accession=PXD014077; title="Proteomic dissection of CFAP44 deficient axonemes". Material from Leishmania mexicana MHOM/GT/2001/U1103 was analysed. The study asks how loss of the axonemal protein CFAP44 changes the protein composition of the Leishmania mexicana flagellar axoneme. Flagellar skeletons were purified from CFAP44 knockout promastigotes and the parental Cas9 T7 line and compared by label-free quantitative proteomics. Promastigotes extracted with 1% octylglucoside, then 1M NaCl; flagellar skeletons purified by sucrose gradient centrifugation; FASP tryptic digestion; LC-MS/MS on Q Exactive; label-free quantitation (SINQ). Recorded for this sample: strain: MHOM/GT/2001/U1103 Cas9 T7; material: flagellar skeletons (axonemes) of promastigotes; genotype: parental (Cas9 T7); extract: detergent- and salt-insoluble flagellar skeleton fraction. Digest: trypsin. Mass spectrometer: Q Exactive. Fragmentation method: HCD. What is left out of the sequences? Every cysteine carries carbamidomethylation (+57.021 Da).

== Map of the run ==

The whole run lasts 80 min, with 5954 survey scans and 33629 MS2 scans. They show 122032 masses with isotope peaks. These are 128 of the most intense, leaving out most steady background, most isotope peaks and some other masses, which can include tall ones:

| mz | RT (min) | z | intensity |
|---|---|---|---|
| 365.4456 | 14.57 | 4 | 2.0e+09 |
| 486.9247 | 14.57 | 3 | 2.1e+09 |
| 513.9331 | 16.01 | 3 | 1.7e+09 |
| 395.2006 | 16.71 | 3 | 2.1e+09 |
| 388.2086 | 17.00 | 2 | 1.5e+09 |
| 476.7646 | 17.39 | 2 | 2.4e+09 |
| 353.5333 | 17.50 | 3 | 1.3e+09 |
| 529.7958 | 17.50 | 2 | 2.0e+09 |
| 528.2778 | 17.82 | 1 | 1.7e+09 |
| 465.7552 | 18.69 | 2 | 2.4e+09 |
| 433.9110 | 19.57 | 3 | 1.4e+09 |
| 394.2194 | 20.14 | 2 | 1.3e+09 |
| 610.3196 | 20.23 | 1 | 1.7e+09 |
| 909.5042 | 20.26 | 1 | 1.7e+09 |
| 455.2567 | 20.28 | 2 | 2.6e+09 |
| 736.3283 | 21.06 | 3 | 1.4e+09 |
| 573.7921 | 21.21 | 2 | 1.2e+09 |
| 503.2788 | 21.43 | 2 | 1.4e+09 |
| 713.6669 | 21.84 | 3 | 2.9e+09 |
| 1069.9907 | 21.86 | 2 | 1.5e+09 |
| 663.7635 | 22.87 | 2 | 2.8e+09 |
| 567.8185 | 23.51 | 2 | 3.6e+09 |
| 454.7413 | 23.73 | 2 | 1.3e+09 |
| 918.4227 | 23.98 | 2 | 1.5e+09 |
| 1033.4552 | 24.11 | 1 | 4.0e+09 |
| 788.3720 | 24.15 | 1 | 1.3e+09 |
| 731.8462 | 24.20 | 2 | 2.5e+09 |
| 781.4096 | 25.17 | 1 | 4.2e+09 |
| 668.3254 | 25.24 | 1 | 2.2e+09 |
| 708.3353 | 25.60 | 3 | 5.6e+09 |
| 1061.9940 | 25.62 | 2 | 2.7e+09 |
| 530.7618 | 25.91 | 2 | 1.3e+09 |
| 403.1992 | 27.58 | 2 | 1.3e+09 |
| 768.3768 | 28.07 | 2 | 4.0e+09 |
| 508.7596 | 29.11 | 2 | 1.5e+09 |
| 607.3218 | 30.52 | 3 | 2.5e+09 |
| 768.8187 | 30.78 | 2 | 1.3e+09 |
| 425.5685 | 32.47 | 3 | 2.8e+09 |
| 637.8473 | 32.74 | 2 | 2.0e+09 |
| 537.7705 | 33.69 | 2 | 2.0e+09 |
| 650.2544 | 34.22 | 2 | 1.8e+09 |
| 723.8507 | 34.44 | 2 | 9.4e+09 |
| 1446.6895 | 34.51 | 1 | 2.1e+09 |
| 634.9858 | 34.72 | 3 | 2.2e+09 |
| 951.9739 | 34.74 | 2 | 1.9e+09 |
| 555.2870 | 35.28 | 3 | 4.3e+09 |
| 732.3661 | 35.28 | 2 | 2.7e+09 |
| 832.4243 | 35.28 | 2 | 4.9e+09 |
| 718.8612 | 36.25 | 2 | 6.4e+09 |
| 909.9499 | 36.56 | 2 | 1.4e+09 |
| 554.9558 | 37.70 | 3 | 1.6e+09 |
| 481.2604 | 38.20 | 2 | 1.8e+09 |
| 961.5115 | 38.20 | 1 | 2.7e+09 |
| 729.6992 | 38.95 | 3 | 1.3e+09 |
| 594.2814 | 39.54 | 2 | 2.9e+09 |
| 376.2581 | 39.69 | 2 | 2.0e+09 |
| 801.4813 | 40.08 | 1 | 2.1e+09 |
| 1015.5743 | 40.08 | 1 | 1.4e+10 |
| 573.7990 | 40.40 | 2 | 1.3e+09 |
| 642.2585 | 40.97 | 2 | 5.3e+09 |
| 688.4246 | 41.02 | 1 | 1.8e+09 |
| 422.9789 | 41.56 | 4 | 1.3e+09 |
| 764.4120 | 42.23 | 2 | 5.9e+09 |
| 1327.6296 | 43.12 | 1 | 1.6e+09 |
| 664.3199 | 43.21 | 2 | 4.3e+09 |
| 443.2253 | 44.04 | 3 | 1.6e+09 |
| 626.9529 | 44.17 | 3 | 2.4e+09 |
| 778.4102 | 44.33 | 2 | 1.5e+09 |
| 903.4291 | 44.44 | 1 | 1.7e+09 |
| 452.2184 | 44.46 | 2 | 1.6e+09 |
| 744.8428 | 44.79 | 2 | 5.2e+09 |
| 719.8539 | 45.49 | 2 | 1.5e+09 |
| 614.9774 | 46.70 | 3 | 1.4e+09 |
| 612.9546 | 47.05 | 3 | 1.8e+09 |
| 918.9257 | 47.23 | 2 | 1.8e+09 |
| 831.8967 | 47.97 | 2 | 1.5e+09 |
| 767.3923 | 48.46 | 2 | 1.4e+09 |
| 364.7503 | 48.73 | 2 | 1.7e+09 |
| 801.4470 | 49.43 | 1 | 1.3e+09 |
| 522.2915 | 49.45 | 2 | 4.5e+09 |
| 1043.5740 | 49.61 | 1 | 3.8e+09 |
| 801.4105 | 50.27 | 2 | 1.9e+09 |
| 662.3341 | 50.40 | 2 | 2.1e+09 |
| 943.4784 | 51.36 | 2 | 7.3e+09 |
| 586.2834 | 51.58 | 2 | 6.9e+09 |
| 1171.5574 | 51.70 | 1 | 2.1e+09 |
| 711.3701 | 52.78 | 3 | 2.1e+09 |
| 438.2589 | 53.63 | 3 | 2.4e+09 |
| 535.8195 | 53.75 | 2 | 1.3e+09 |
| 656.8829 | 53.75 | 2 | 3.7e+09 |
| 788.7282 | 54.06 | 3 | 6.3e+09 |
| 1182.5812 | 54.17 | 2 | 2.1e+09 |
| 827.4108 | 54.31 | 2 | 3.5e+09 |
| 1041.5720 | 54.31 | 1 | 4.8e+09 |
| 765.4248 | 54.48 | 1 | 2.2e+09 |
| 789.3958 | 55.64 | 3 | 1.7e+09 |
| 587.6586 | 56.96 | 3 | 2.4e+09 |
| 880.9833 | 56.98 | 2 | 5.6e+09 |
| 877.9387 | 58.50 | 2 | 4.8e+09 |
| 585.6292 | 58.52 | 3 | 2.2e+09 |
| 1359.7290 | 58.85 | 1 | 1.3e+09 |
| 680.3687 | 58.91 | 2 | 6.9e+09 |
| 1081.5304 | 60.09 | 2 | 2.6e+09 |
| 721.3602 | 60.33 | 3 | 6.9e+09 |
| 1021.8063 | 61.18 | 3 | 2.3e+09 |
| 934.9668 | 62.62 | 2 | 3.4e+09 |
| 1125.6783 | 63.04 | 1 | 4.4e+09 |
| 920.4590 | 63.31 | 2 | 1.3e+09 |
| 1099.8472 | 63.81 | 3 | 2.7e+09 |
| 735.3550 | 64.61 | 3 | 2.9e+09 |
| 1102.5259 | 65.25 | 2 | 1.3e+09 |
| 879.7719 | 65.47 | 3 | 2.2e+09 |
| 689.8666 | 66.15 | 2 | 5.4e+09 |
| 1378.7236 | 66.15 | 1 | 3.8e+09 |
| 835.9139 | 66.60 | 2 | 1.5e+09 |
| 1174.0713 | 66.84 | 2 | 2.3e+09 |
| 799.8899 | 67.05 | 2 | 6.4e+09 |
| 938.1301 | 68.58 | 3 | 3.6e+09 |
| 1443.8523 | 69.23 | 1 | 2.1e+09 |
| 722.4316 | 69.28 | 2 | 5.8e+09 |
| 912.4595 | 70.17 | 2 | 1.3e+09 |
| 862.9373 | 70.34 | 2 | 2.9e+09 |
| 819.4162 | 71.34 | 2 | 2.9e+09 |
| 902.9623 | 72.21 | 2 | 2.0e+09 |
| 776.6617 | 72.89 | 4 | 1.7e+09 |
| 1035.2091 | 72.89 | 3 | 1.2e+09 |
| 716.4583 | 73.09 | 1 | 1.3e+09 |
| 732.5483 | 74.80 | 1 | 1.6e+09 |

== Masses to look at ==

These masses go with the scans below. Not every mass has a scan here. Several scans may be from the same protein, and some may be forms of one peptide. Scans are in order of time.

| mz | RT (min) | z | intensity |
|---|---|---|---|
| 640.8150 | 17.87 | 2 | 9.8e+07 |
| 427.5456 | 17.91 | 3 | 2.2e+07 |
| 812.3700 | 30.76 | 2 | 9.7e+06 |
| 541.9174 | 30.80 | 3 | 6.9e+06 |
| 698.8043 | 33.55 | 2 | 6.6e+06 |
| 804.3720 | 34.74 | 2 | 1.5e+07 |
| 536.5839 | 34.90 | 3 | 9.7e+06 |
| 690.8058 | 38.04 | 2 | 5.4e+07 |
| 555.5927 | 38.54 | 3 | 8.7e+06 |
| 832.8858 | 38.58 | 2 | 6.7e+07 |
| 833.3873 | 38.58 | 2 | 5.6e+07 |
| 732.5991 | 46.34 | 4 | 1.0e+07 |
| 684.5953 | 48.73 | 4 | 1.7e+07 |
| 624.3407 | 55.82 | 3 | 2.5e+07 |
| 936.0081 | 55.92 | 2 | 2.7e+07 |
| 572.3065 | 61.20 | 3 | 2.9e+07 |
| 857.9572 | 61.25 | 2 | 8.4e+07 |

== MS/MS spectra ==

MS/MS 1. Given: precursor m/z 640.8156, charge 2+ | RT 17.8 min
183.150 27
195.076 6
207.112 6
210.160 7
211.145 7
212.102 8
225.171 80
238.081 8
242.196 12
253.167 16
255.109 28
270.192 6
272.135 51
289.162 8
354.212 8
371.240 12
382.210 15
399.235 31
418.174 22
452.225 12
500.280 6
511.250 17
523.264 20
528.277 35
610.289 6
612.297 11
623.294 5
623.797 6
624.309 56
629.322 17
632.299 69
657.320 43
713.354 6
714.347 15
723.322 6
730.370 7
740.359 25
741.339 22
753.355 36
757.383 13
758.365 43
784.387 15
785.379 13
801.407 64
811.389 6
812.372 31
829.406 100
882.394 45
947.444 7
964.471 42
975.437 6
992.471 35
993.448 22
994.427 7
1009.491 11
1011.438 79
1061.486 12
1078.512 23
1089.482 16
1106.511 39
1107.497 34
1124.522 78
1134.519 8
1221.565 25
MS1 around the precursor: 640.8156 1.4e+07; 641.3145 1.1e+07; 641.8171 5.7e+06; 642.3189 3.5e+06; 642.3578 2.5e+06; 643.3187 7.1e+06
Assigned peaks: 289.162: y2+ +NR, 452.225: y3+ +Y, 523.264: y4+ +A, 624.309: y5+ +T, 753.355: y6+ +E, 882.394: y7+ +E, 1011.438: y8+ +E, 1124.522: y9+ +I, 270.192: b2+ +RI, 399.235: b3+ +E, 528.277: b4+ +E, 657.320: b5+ +E, 758.365: b6+ +T, 829.406: b7+ +A, 992.471: b8+ +Y, 1106.511: b9+ +N, 272.135: y2-NH3+, 1107.497: y9-NH3+, 253.167: b2-NH3+, 382.210: b3-NH3+, 511.250: b4-NH3+, 740.359: b6-H2O+, 741.339: b6-NH3+, 811.389: b7-H2O+, 812.372: b7-NH3+, 975.437: b8-NH3+, 1089.482: b9-NH3+, 242.196: a2+, 371.240: a3+, 500.280: a4+, 629.322: a5+, 730.370: a6+, 801.407: a7+, 964.471: a8+, 1078.512: a9+, 632.299: precursor-NH3++
Best candidate: RIEEETAYNR
Match probability: 99%
Runners-up: nothing close
From: Cilia- and flagella-associated protein 45 (LMXM_10_1150, E9ANC5)

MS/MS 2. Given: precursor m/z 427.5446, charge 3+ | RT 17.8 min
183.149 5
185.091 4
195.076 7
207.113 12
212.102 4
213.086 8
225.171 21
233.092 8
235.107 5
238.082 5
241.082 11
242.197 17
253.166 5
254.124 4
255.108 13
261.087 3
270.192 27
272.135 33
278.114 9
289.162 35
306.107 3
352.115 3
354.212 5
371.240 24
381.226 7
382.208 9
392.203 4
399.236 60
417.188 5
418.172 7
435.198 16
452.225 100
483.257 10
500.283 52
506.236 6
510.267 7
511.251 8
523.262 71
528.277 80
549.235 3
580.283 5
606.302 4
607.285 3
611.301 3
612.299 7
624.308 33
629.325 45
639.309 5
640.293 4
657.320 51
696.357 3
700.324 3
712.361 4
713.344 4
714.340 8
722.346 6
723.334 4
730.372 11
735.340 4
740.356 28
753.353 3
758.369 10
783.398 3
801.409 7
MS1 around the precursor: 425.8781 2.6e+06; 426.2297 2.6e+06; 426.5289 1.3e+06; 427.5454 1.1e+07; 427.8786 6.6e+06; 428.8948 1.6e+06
The same neutral mass as scan 1, in a different charge state and at about the same time. Shared peaks include that scan's b4+, b5+, b6+, y2+, y3+, y4+, y5+ and y6+.
Assigned peaks: 289.162: y2+ +NR, 452.225: y3+ +Y, 523.262: y4+ +A, 624.308: y5+ +T, 753.353: y6+ +E, 270.192: b2+ +RI, 399.236: b3+ +E, 528.277: b4+ +E, 657.320: b5+ +E, 758.369: b6+ +T, 272.135: y2-NH3+, 435.198: y3-NH3+, 506.236: y4-NH3+, 606.302: y5-H2O+, 607.285: y5-NH3+, 735.340: y6-H2O+, 253.166: b2-NH3+, 381.226: b3-H2O+, 382.208: b3-NH3+, 510.267: b4-H2O+, 511.251: b4-NH3+, 639.309: b5-H2O+, 640.293: b5-NH3+, 740.356: b6-H2O+, 242.197: a2+, 371.240: a3+, 500.283: a4+, 629.325: a5+, 730.372: a6+, 207.113: int AY-CO, 235.107: int AY, 278.114: int YN
Best candidate: RIEEETAYNR
Match probability: 99%
Runners-up: nothing close
From: Cilia- and flagella-associated protein 45 (LMXM_10_1150, E9ANC5)

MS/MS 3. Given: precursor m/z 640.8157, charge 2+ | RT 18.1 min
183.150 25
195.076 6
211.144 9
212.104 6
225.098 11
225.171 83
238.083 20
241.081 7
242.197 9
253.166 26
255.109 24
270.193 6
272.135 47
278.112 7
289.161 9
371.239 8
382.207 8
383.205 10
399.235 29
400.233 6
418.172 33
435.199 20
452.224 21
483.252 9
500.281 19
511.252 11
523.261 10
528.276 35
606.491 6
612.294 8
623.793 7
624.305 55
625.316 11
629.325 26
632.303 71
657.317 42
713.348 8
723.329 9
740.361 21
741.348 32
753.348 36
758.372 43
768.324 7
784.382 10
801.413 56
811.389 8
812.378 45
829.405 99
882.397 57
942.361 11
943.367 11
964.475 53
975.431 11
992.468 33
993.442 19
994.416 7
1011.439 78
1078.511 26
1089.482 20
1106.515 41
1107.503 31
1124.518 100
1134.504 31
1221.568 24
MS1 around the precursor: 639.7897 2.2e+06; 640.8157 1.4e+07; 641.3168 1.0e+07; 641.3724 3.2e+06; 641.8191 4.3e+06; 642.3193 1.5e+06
The same precursor as scan 1 and at about the same time. Shared peaks include that scan's y2+, y3+, y4+, y5+, y6+, y7+, y8+ and y9+.
Assigned peaks: 289.161: y2+ +NR, 452.224: y3+ +Y, 523.261: y4+ +A, 624.305: y5+ +T, 753.348: y6+ +E, 882.397: y7+ +E, 1011.439: y8+ +E, 1124.518: y9+ +I, 270.193: b2+ +RI, 399.235: b3+ +E, 528.276: b4+ +E, 657.317: b5+ +E, 758.372: b6+ +T, 829.405: b7+ +A, 992.468: b8+ +Y, 1106.515: b9+ +N, 272.135: y2-NH3+, 435.199: y3-NH3+, 994.416: y8-NH3+, 1107.503: y9-NH3+, 253.166: b2-NH3+, 382.207: b3-NH3+, 511.252: b4-NH3+, 740.361: b6-H2O+, 741.348: b6-NH3+, 811.389: b7-H2O+, 812.378: b7-NH3+, 975.431: b8-NH3+, 1089.482: b9-NH3+, 242.197: a2+, 371.239: a3+, 500.281: a4+, 629.325: a5+, 801.413: a7+, 964.475: a8+, 1078.511: a9+, 632.303: precursor-NH3++, 278.112: int YN
Best candidate: RIEEETAYNR
Match probability: 99%
Runners-up: nothing close
From: Cilia- and flagella-associated protein 45 (LMXM_10_1150, E9ANC5)

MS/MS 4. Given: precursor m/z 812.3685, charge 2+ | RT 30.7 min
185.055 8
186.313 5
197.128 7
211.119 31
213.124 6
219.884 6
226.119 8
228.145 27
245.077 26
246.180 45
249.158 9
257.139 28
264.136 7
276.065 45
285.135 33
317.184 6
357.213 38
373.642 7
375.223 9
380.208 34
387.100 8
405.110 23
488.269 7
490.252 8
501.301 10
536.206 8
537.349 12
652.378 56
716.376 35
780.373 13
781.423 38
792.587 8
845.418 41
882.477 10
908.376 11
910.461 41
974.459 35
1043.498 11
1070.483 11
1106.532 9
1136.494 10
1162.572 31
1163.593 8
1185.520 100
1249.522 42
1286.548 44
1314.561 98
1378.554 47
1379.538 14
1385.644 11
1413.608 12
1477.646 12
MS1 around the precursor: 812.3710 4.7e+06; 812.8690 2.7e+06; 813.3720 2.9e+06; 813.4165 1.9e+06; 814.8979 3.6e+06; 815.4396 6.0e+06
Assigned peaks: 246.180: y2+ +VK, 375.223: y3+ +E, 490.252: y4+ +D, 908.376: y7+ +EEC, 1136.494: y9+ +LD, 228.145: b2+ +AR, 488.269: b4+ +LM(ox), 716.376: b6+ +LD, 845.418: b7+ +E, 974.459: b8+ +E, 1249.522: b10+ +CD, 1378.554: b11+ +E, 1477.646: b12+ +V, 357.213: y3-H2O+, 211.119: b2-NH3+, 537.349: b5-CH4SO+, 652.378: b6-CH4SO+, 781.423: b7-CH4SO+, 910.461: b8-CH4SO+, 1185.520: b10-CH4SO+, 1314.561: b11-CH4SO+, 780.373: precursor-CH4SO++, 405.110: int ECD
Best candidate: ARLM(ox)LDEECDEVK
Match probability: 99%
Runners-up: nothing close
From: Cilia- and flagella-associated protein 45 (LMXM_10_1150, E9ANC5)

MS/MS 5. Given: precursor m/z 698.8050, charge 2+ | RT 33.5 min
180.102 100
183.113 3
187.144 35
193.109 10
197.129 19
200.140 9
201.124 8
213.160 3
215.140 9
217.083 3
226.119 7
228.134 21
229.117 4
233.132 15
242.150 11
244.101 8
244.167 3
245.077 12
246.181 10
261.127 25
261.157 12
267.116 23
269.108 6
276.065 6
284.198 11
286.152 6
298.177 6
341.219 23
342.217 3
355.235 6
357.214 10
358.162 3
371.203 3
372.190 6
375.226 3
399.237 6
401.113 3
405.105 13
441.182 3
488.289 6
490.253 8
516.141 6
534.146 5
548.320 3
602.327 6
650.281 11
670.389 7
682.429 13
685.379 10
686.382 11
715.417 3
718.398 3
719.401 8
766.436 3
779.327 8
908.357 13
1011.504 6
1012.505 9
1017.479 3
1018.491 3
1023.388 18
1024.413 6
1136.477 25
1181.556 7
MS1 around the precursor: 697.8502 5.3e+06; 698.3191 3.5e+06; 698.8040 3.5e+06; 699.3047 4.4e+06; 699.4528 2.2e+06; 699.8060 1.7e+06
Compared with scan 4, this peptide measures about 227.13 Da lighter. The peaks in common include that scan's y2+, y3+, y4+, y7+ and y9+.
Assigned peaks: 246.181: y2+ +VK, 375.226: y3+ +E, 490.253: y4+ +D, 650.281: y5+ +C, 779.327: y6+ +E, 908.357: y7+ +E, 1023.388: y8+ +D, 1136.477: y9+ +L, 261.127: b2+ +LM(ox), 357.214: y3-H2O+, 197.129: b2-CH4SO+, 233.132: a2+, 358.162: int LDE, 405.105: int ECD, 534.146: int DEEC
Best candidate: LM(ox)LDEECDEVK
Match probability: 99%
Runners-up: nothing close
From: Cilia- and flagella-associated protein 45 (LMXM_10_1150, E9ANC5)

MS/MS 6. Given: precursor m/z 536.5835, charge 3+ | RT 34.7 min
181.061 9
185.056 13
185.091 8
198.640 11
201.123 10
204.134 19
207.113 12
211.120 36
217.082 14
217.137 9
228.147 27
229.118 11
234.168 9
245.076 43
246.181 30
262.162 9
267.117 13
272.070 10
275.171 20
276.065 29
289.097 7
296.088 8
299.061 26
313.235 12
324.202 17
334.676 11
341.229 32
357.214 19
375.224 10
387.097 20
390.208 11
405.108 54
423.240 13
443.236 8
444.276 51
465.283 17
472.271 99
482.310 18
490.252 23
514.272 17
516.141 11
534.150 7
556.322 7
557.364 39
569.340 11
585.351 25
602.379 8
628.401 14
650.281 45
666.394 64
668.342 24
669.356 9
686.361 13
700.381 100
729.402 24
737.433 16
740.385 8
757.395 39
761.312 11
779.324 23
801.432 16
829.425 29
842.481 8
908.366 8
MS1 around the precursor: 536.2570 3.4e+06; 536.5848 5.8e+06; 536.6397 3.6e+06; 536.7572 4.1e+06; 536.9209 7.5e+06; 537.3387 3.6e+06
Against scan 4, the neutral mass is about 15.99 Da lighter. Recurring here: scan 4's b2+, y2+, y3+, y4+ and y7+. Shifted by that mass: scan 4's b4+ to 472.271, b6+ to 700.381, b7+ to 829.425.
Assigned peaks: 246.181: y2+ +VK, 375.224: y3+ +E, 490.252: y4+ +D, 650.281: y5+ +C, 779.324: y6+ +E, 908.366: y7+ +E, 228.147: b2+ +AR, 341.229: b3+ +L, 472.271: b4+ +M, 585.351: b5+ +L, 700.381: b6+ +D, 829.425: b7+ +E, 357.214: y3-H2O+, 761.312: y6-H2O+, 211.120: b2-NH3+, 324.202: b3-NH3+, 313.235: a3+, 444.276: a4+, 801.432: a7+, 387.097: int ECD-H2O, 405.108: int ECD, 534.150: int DEEC
Best candidate: ARLMLDEECDEVK
Match probability: 99%
Runners-up: nothing close
From: Cilia- and flagella-associated protein 45 (LMXM_10_1150, E9ANC5)

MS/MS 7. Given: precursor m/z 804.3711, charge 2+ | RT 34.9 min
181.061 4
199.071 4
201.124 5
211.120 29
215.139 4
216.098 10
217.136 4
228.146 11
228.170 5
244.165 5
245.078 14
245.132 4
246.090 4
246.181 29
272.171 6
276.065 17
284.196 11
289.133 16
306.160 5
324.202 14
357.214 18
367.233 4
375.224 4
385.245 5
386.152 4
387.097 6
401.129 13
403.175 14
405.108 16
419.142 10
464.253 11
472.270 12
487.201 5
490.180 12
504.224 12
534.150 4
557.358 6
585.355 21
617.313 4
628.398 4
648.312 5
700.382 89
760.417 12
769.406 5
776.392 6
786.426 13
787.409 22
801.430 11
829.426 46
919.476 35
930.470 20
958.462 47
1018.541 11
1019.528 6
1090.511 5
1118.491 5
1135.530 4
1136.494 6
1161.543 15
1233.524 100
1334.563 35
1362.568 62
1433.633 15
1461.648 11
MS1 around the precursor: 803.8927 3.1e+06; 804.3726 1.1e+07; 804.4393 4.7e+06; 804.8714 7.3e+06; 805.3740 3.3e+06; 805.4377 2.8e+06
Same neutral mass as scan 6, at another charge and at about the same time. Shared peaks include that scan's b2+, b4+, b5+, b6+, b7+, y2+ and y3+.
Assigned peaks: 246.181: y2+ +VK, 375.224: y3+ +E, 228.146: b2+ +AR, 472.270: b4+ +LM, 585.355: b5+ +L, 700.382: b6+ +D, 829.426: b7+ +E, 958.462: b8+ +E, 1118.491: b9+ +C, 1233.524: b10+ +D, 1362.568: b11+ +E, 1461.648: b12+ +V, 228.170: y2-H2O+, 357.214: y3-H2O+, 211.120: b2-NH3+, 324.202: b3-NH3+, 557.358: a5+, 801.430: a7+, 930.470: a8+, 1433.633: a12+, 217.136: int LM-CO, 245.078: int DE, 245.132: int LM, 276.065: int CD, 387.097: int ECD-H2O, 405.108: int ECD, 487.201: int LDEE, 534.150: int DEEC
Best candidate: ARLMLDEECDEVK
Match probability: 99%
Runners-up: nothing close
From: Cilia- and flagella-associated protein 45 (LMXM_10_1150, E9ANC5)

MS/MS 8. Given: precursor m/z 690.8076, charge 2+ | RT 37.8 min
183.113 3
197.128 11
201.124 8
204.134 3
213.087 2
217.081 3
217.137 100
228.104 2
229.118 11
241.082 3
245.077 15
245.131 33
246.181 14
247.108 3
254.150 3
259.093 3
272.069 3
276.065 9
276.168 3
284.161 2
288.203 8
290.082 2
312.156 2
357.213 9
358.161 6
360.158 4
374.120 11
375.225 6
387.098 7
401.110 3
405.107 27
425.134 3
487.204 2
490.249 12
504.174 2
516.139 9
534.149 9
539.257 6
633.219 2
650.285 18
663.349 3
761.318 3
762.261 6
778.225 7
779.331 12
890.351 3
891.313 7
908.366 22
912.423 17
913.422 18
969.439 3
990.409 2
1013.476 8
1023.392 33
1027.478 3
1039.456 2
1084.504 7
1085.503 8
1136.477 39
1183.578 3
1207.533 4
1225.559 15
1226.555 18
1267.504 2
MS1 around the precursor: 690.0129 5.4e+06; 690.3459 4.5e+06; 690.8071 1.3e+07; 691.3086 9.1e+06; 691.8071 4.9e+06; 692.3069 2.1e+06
Against scan 5, this peptide measures about 15.99 Da lighter. Recurring here: that scan's y2+, y3+, y4+, y5+, y6+, y7+, y8+ and y9+. Moved by the same mass: that scan's b2+ to 245.131.
Assigned peaks: 246.181: y2+ +VK, 375.225: y3+ +E, 490.249: y4+ +D, 650.285: y5+ +C, 779.331: y6+ +E, 908.366: y7+ +E, 1023.392: y8+ +D, 1136.477: y9+ +L, 1267.504: y10+ +M, 245.131: b2+ +LM, 357.213: y3-H2O+, 761.318: y6-H2O+, 890.351: y7-H2O+, 217.137: a2+, 201.124: int LD-CO, 217.081: int DE-CO, 229.118: int LD, 241.082: int EE-H2O, 245.077: int DE, 259.093: int EE, 272.069: int EC-H2O, 276.065: int CD, 290.082: int EC, 358.161: int LDE, 360.158: int MLD, 374.120: int DEE, 387.098: int ECD-H2O, 405.107: int ECD, 487.204: int LDEE, 504.174: int CDEV, 534.149: int DEEC
Best candidate: LMLDEECDEVK
Match probability: 99%
Runners-up: nothing close
From: Cilia- and flagella-associated protein 45 (LMXM_10_1150, E9ANC5)

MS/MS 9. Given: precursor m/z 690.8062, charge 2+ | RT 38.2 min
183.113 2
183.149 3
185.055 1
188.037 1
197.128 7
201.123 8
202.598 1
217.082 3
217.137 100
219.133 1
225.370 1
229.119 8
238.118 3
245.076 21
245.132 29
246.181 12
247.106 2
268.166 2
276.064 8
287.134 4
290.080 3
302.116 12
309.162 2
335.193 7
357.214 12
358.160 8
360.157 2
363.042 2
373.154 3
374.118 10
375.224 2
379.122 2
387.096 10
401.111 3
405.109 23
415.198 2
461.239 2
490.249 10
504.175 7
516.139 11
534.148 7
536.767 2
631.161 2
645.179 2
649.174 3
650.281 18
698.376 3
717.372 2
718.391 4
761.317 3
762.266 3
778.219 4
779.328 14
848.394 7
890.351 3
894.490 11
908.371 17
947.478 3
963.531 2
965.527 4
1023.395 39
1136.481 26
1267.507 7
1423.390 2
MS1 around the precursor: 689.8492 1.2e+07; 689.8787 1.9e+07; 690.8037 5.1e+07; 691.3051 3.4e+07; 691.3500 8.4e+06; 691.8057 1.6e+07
The same precursor as scan 8 and at about the same time. The peaks in common include scan 8's y3+, y4+, y5+, y6+, y7+, y8+, y9+ and y10+.
Assigned peaks: 246.181: y2+ +VK, 375.224: y3+ +E, 490.249: y4+ +D, 650.281: y5+ +C, 779.328: y6+ +E, 908.371: y7+ +E, 1023.395: y8+ +D, 1136.481: y9+ +L, 1267.507: y10+ +M, 245.132: b2+ +LM, 357.214: y3-H2O+, 761.317: y6-H2O+, 890.351: y7-H2O+, 217.137: a2+, 201.123: int LD-CO, 217.082: int DE-CO, 229.119: int LD, 245.076: int DE, 276.064: int CD, 290.080: int EC, 358.160: int LDE, 360.157: int MLD, 374.118: int DEE, 387.096: int ECD-H2O, 405.109: int ECD, 504.175: int CDEV, 534.148: int DEEC
Best candidate: LMLDEECDEVK
Match probability: 99%
Runners-up: nothing close
From: Cilia- and flagella-associated protein 45 (LMXM_10_1150, E9ANC5)
Further peaks fit a co-eluting peptide: LPGM(ox)APVTYVSTK [z=2] - 268.166: b3+, 335.193: y3+, 415.198: b4+, 698.376: y6+, 894.490: y8+, 965.527: y9+

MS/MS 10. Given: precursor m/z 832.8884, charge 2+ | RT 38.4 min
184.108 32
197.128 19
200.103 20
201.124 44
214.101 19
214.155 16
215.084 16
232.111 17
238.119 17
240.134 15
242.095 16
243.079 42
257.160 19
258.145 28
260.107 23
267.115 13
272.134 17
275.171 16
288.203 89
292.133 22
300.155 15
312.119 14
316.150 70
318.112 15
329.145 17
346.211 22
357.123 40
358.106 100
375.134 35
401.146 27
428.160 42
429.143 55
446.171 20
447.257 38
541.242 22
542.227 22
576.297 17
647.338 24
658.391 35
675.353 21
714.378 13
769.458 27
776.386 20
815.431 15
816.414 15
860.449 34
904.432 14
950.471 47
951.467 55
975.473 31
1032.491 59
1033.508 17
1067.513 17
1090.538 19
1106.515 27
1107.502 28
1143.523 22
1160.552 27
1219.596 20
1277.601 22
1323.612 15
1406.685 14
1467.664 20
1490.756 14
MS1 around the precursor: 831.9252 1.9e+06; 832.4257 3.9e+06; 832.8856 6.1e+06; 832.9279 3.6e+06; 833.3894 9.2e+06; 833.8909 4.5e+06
Assigned peaks: 275.171: y2+ +QK, 346.211: y3+ +A, 447.257: y4+ +T, 576.297: y5+ +E, 647.338: y6+ +A, 776.386: y7+ +E, 904.432: y8+ +Q, 975.473: y9+ +A, 1106.515: y10+ +M, 1219.596: y11+ +I, 260.107: b2+ +QM, 375.134: b3+ +D, 446.171: b4+ +A, 257.160: y2-H2O+, 258.145: y2-NH3+, 242.095: b2-H2O+, 243.079: b2-NH3+, 357.123: b3-H2O+, 358.106: b3-NH3+, 428.160: b4-H2O+, 429.143: b4-NH3+, 541.242: b5-H2O+, 542.227: b5-NH3+, 232.111: a2+, 300.155: int DAI, 318.112: int MDA, 329.145: int AQE
Best candidate: QMDAIMAQEAETAQK
Match probability: 99%
Runners-up: nothing close
From: Cilia- and flagella-associated protein 45 (LMXM_10_1150, E9ANC5)

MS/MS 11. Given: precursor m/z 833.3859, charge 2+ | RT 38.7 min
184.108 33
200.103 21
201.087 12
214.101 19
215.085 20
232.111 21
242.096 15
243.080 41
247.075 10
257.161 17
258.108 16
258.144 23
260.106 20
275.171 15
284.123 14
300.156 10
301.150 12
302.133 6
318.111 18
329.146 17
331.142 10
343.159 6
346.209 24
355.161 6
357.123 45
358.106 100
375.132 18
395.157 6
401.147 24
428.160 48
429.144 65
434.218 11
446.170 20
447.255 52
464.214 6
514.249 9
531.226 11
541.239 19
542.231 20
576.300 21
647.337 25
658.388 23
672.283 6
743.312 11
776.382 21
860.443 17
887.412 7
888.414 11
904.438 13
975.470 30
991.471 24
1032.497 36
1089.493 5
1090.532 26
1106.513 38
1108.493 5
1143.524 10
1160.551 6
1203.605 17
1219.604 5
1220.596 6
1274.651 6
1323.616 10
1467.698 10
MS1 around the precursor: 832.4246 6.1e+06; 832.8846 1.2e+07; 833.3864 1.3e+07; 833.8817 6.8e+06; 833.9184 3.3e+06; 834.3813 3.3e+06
Assigned peaks: 275.171: y2+ +QK, 346.209: y3+ +A, 447.255: y4+ +T, 576.300: y5+ +E, 647.337: y6+ +A, 776.382: y7+ +E, 904.438: y8+ +Q, 975.470: y9+ +A, 1106.513: y10+ +M, 1219.604: y11+ +I, 260.106: b2+ +QM, 375.132: b3+ +D, 446.170: b4+ +A, 257.161: y2-H2O+, 258.144: y2-NH3+, 887.412: y8-NH3+, 1089.493: y10-NH3+, 242.096: b2-H2O+, 243.080: b2-NH3+, 357.123: b3-H2O+, 358.106: b3-NH3+, 428.160: b4-H2O+, 429.144: b4-NH3+, 541.239: b5-H2O+, 542.231: b5-NH3+, 672.283: b6-H2O+, 743.312: b7-H2O+, 232.111: a2+, 200.103: int AQ, 201.087: int EA, 247.075: int MD, 258.108: int QE, 284.123: int AET-H2O, 300.156: int DAI, 301.150: int TAQ, 302.133: int AET, 318.111: int MDA, 329.146: int AQE, 331.142: int MAQ, 888.414: y8-NH3+ isotope
Best candidate: QMDAIMAQEAETAQK with an M+1 precursor
Match probability: 99%
Runners-up: nothing close
From: Cilia- and flagella-associated protein 45 (LMXM_10_1150, E9ANC5)

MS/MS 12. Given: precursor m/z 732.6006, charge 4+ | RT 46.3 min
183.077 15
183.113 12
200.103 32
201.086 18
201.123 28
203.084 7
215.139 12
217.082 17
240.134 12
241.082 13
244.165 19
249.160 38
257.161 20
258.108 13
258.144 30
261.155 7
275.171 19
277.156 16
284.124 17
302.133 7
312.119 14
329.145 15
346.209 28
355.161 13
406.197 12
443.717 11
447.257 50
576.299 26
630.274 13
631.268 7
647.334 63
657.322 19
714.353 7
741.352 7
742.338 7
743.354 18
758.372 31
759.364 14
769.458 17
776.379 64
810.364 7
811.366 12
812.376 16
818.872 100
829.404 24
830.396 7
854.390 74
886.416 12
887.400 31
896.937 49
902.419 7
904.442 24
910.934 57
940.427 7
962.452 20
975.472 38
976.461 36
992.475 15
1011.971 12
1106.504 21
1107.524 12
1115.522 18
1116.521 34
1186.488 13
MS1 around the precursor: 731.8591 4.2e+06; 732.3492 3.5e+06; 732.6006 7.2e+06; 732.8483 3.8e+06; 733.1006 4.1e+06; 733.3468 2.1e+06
Assigned peaks: 275.171: y2+ +QK, 346.209: y3+ +A, 447.257: y4+ +T, 576.299: y5+ +E, 647.334: y6+ +A, 776.379: y7+ +E, 904.442: y8+ +Q, 975.472: y9+ +A, 657.322: b5+, 758.372: b6+ +T, 829.404: b7+ +A, 992.475: b8+ +Y, 1106.504: b9+ +N, 818.872: b13++, 854.390: b14++ +A, 910.934: b15++ +I, 976.461: b16++ +M, 1011.971: b17++ +A, 257.161: y2-H2O+, 258.144: y2-NH3+, 759.364: y7-NH3+, 887.400: y8-NH3+, 443.717: y8-H2O++, 741.352: b6-NH3+, 812.376: b7-NH3+, 406.197: b7-H2O++, 810.364: b13-NH3++, 902.419: b15-NH3++, 183.077: int EA-H2O, 200.103: int AQ, 201.086: int EA, 203.084: int MA, 258.108: int QE, 284.124: int ETA-H2O, 302.133: int ETA, 329.145: int AQE
Best candidate: RIEEETAYNRQMDAIMAQEAETAQK with an M+1 precursor
Match probability: 99%
Runners-up: nothing close
From: Cilia- and flagella-associated protein 45 (LMXM_10_1150, E9ANC5)

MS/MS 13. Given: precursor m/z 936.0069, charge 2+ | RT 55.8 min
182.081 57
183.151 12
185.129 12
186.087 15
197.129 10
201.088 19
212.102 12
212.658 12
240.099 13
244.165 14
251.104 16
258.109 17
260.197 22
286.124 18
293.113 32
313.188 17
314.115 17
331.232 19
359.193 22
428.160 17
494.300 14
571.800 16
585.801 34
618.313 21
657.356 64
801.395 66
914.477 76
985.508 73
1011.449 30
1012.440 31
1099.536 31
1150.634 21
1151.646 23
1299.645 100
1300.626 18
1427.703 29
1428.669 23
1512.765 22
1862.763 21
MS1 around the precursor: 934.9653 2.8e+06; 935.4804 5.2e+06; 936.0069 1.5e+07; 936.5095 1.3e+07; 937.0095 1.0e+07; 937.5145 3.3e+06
Assigned peaks: 260.197: y2+ +LK, 331.232: y3+ +A, 801.395: b7+, 914.477: b8+ +I, 985.508: b9+ +A, 1099.536: b10+ +N, 585.801: b11++ +A, 1299.645: b12+ +E, 1427.703: b13+ +Q, 185.129: int AI, 186.087: int AN, 201.088: int EA, 240.099: int EQ-H2O, 258.109: int EQ, 313.188: int QIA
Best candidate: RLMEEAAIANAEQIALK
Match probability: 99%
Runners-up: nothing close
From: Cilia- and flagella-associated protein 45 (LMXM_10_1150, E9ANC5)

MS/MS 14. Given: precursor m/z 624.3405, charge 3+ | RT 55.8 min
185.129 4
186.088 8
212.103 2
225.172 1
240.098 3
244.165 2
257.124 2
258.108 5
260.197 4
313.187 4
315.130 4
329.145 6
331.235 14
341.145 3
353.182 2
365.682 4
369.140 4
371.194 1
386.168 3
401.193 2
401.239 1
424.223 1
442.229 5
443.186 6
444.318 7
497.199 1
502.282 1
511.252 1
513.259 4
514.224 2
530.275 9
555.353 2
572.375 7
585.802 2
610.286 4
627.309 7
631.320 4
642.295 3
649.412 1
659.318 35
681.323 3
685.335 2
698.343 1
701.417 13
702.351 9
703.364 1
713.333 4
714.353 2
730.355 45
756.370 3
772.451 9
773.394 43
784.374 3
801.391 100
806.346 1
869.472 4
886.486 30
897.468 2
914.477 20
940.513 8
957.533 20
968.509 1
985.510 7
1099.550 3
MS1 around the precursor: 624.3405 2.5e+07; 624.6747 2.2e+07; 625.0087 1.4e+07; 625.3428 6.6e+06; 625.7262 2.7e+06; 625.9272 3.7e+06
Same neutral mass as scan 13, in a different charge state and at about the same time. Shared peaks include that scan's b7+, b8+, b9+, b10+, b11++, y2+ and y3+.
Assigned peaks: 260.197: y2+ +LK, 331.235: y3+ +A, 444.318: y4+ +I, 572.375: y5+ +Q, 701.417: y6+ +E, 772.451: y7+ +A, 886.486: y8+ +N, 957.533: y9+ +A, 401.239: b3+ +RLM, 530.275: b4+ +E, 659.318: b5+ +E, 730.355: b6+ +A, 365.682: b6++, 801.391: b7+ +A, 401.193: b7++, 914.477: b8+ +I, 985.510: b9+ +A, 1099.550: b10+ +N, 585.802: b11++ +A, 714.353: b13++ +EQ, 555.353: y5-NH3+, 869.472: y8-NH3+, 940.513: y9-NH3+, 257.124: b4-NH3++, 642.295: b5-NH3+, 713.333: b6-NH3+, 784.374: b7-NH3+, 502.282: a4+, 631.320: a5+, 773.394: a7+, 185.129: int AI, 186.088: int AN, 240.098: int EQ-H2O, 258.108: int EQ, 313.187: int QIA, 315.130: int NAE, 329.145: int AEQ, 353.182: int EQI-H2O, 371.194: int EQI, 386.168: int ANAE, 442.229: int AEQI, 443.186: int NAEQ
Best candidate: RLMEEAAIANAEQIALK
Match probability: 99%
Runners-up: nothing close
From: Cilia- and flagella-associated protein 45 (LMXM_10_1150, E9ANC5)

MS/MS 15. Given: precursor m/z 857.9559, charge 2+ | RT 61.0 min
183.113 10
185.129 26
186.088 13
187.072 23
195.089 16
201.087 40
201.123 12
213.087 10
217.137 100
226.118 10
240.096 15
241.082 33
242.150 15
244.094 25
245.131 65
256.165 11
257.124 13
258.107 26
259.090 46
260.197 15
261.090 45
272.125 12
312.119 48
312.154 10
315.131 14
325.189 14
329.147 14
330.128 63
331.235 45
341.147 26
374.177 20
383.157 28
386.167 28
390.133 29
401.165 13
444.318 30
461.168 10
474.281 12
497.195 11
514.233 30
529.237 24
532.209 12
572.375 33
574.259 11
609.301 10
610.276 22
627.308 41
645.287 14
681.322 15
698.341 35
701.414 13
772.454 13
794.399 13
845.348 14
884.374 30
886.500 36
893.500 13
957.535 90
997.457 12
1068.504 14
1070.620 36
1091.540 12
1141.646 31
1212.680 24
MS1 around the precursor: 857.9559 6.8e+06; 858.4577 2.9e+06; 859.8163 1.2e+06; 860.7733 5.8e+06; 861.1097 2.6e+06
Relative to scan 13, this peptide measures about 156.10 Da lighter. Shared peaks include scan 13's y2+ and y3+. Moved by the same mass: scan 13's b7+ to 645.287 (b6+ here).
Assigned peaks: 260.197: y2+ +LK, 331.235: y3+ +A, 444.318: y4+ +I, 572.375: y5+ +Q, 701.414: y6+ +E, 772.454: y7+ +A, 886.500: y8+ +N, 957.535: y9+ +A, 1070.620: y10+ +I, 1141.646: y11+ +A, 1212.680: y12+ +A, 245.131: b2+ +LM, 374.177: b3+ +E, 574.259: b5+ +EA, 645.287: b6+ +A, 997.457: b10-NH3+, 217.137: a2+, 256.165: int AAI, 257.124: int ANA, 272.125: int EAA, 312.119: int EEA-H2O, 315.131: int NAE, 329.147: int AEQ, 330.128: int EEA, 386.167: int ANAE, 390.133: int MEE, 401.165: int EEAA, 461.168: int MEEA
Best candidate: LMEEAAIANAEQIALK
Match probability: 99%
Runners-up: nothing close
From: Cilia- and flagella-associated protein 45 (LMXM_10_1150, E9ANC5)

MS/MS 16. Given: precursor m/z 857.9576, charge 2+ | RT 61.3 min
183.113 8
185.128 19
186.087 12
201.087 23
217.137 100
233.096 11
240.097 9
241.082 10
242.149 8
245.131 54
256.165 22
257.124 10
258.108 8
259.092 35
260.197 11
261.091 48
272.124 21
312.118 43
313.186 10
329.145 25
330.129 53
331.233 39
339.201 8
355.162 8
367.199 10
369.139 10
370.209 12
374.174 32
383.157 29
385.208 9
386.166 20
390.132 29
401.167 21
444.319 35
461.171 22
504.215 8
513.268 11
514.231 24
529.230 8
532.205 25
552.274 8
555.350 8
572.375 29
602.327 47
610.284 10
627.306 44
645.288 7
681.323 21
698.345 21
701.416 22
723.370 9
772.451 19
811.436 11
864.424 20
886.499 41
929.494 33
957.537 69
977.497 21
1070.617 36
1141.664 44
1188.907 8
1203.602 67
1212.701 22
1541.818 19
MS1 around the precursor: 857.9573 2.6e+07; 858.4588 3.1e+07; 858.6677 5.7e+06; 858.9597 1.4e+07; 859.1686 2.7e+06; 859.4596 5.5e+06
The same precursor as scan 15 and at about the same time. Recurring here: scan 15's y5+, y6+, y7+, y8+, y9+, y10+, y11+ and y12+.
Assigned peaks: 260.197: y2+ +LK, 331.233: y3+ +A, 444.319: y4+ +I, 572.375: y5+ +Q, 701.416: y6+ +E, 772.451: y7+ +A, 886.499: y8+ +N, 957.537: y9+ +A, 1070.617: y10+ +I, 1141.664: y11+ +A, 1212.701: y12+ +A, 245.131: b2+ +LM, 374.174: b3+ +E, 645.288: b6+ +EAA, 555.350: y5-NH3+, 217.137: a2+, 256.165: int AAI, 257.124: int ANA, 272.124: int EAA, 312.118: int EEA-H2O, 313.186: int QIA, 329.145: int AEQ, 330.129: int EEA, 370.209: int AIAN, 385.208: int EAAI, 386.166: int ANAE, 390.132: int MEE, 401.167: int EEAA, 461.171: int MEEA
Best candidate: LMEEAAIANAEQIALK
Match probability: 99%
Runners-up: nothing close
From: Cilia- and flagella-associated protein 45 (LMXM_10_1150, E9ANC5)

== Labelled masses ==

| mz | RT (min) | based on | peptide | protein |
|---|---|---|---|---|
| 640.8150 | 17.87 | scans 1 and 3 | RIEEETAYNR | Cilia- and flagella-associated protein 45 (E9ANC5) |
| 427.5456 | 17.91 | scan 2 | RIEEETAYNR | Cilia- and flagella-associated protein 45 (E9ANC5) |
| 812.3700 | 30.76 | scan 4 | ARLM(ox)LDEECDEVK | Cilia- and flagella-associated protein 45 (E9ANC5) |
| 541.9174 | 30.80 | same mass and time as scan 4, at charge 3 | ARLM(ox)LDEECDEVK | Cilia- and flagella-associated protein 45 (E9ANC5) |
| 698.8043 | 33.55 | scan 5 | LM(ox)LDEECDEVK | Cilia- and flagella-associated protein 45 (E9ANC5) |
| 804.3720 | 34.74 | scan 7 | ARLMLDEECDEVK | Cilia- and flagella-associated protein 45 (E9ANC5) |
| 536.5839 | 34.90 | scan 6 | ARLMLDEECDEVK | Cilia- and flagella-associated protein 45 (E9ANC5) |
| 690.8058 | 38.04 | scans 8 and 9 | LMLDEECDEVK | Cilia- and flagella-associated protein 45 (E9ANC5) |
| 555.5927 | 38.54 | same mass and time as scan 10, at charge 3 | QMDAIMAQEAETAQK | Cilia- and flagella-associated protein 45 (E9ANC5) |
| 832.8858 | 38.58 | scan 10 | QMDAIMAQEAETAQK | Cilia- and flagella-associated protein 45 (E9ANC5) |
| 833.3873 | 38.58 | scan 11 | QMDAIMAQEAETAQK with an M+1 precursor | Cilia- and flagella-associated protein 45 (E9ANC5) |
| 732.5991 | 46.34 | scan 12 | RIEEETAYNRQMDAIMAQEAETAQK with an M+1 precursor | Cilia- and flagella-associated protein 45 (E9ANC5) |
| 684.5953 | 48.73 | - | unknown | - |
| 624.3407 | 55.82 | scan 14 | RLMEEAAIANAEQIALK | Cilia- and flagella-associated protein 45 (E9ANC5) |
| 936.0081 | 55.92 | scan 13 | RLMEEAAIANAEQIALK | Cilia- and flagella-associated protein 45 (E9ANC5) |
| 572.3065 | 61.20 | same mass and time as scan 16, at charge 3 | LMEEAAIANAEQIALK | Cilia- and flagella-associated protein 45 (E9ANC5) |
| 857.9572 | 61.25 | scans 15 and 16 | LMEEAAIANAEQIALK | Cilia- and flagella-associated protein 45 (E9ANC5) |

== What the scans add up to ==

- Scans 1, 2, 3, 4, 5, 6, 7, 8, 9, 10, 11, 12, 13, 14, 15 and 16: 7 peptides of Cilia- and flagella-associated protein 45 (LMXM_10_1150, E9ANC5). These scans cover residues 117-129, 154-178 and 247-263 of its 480 residues.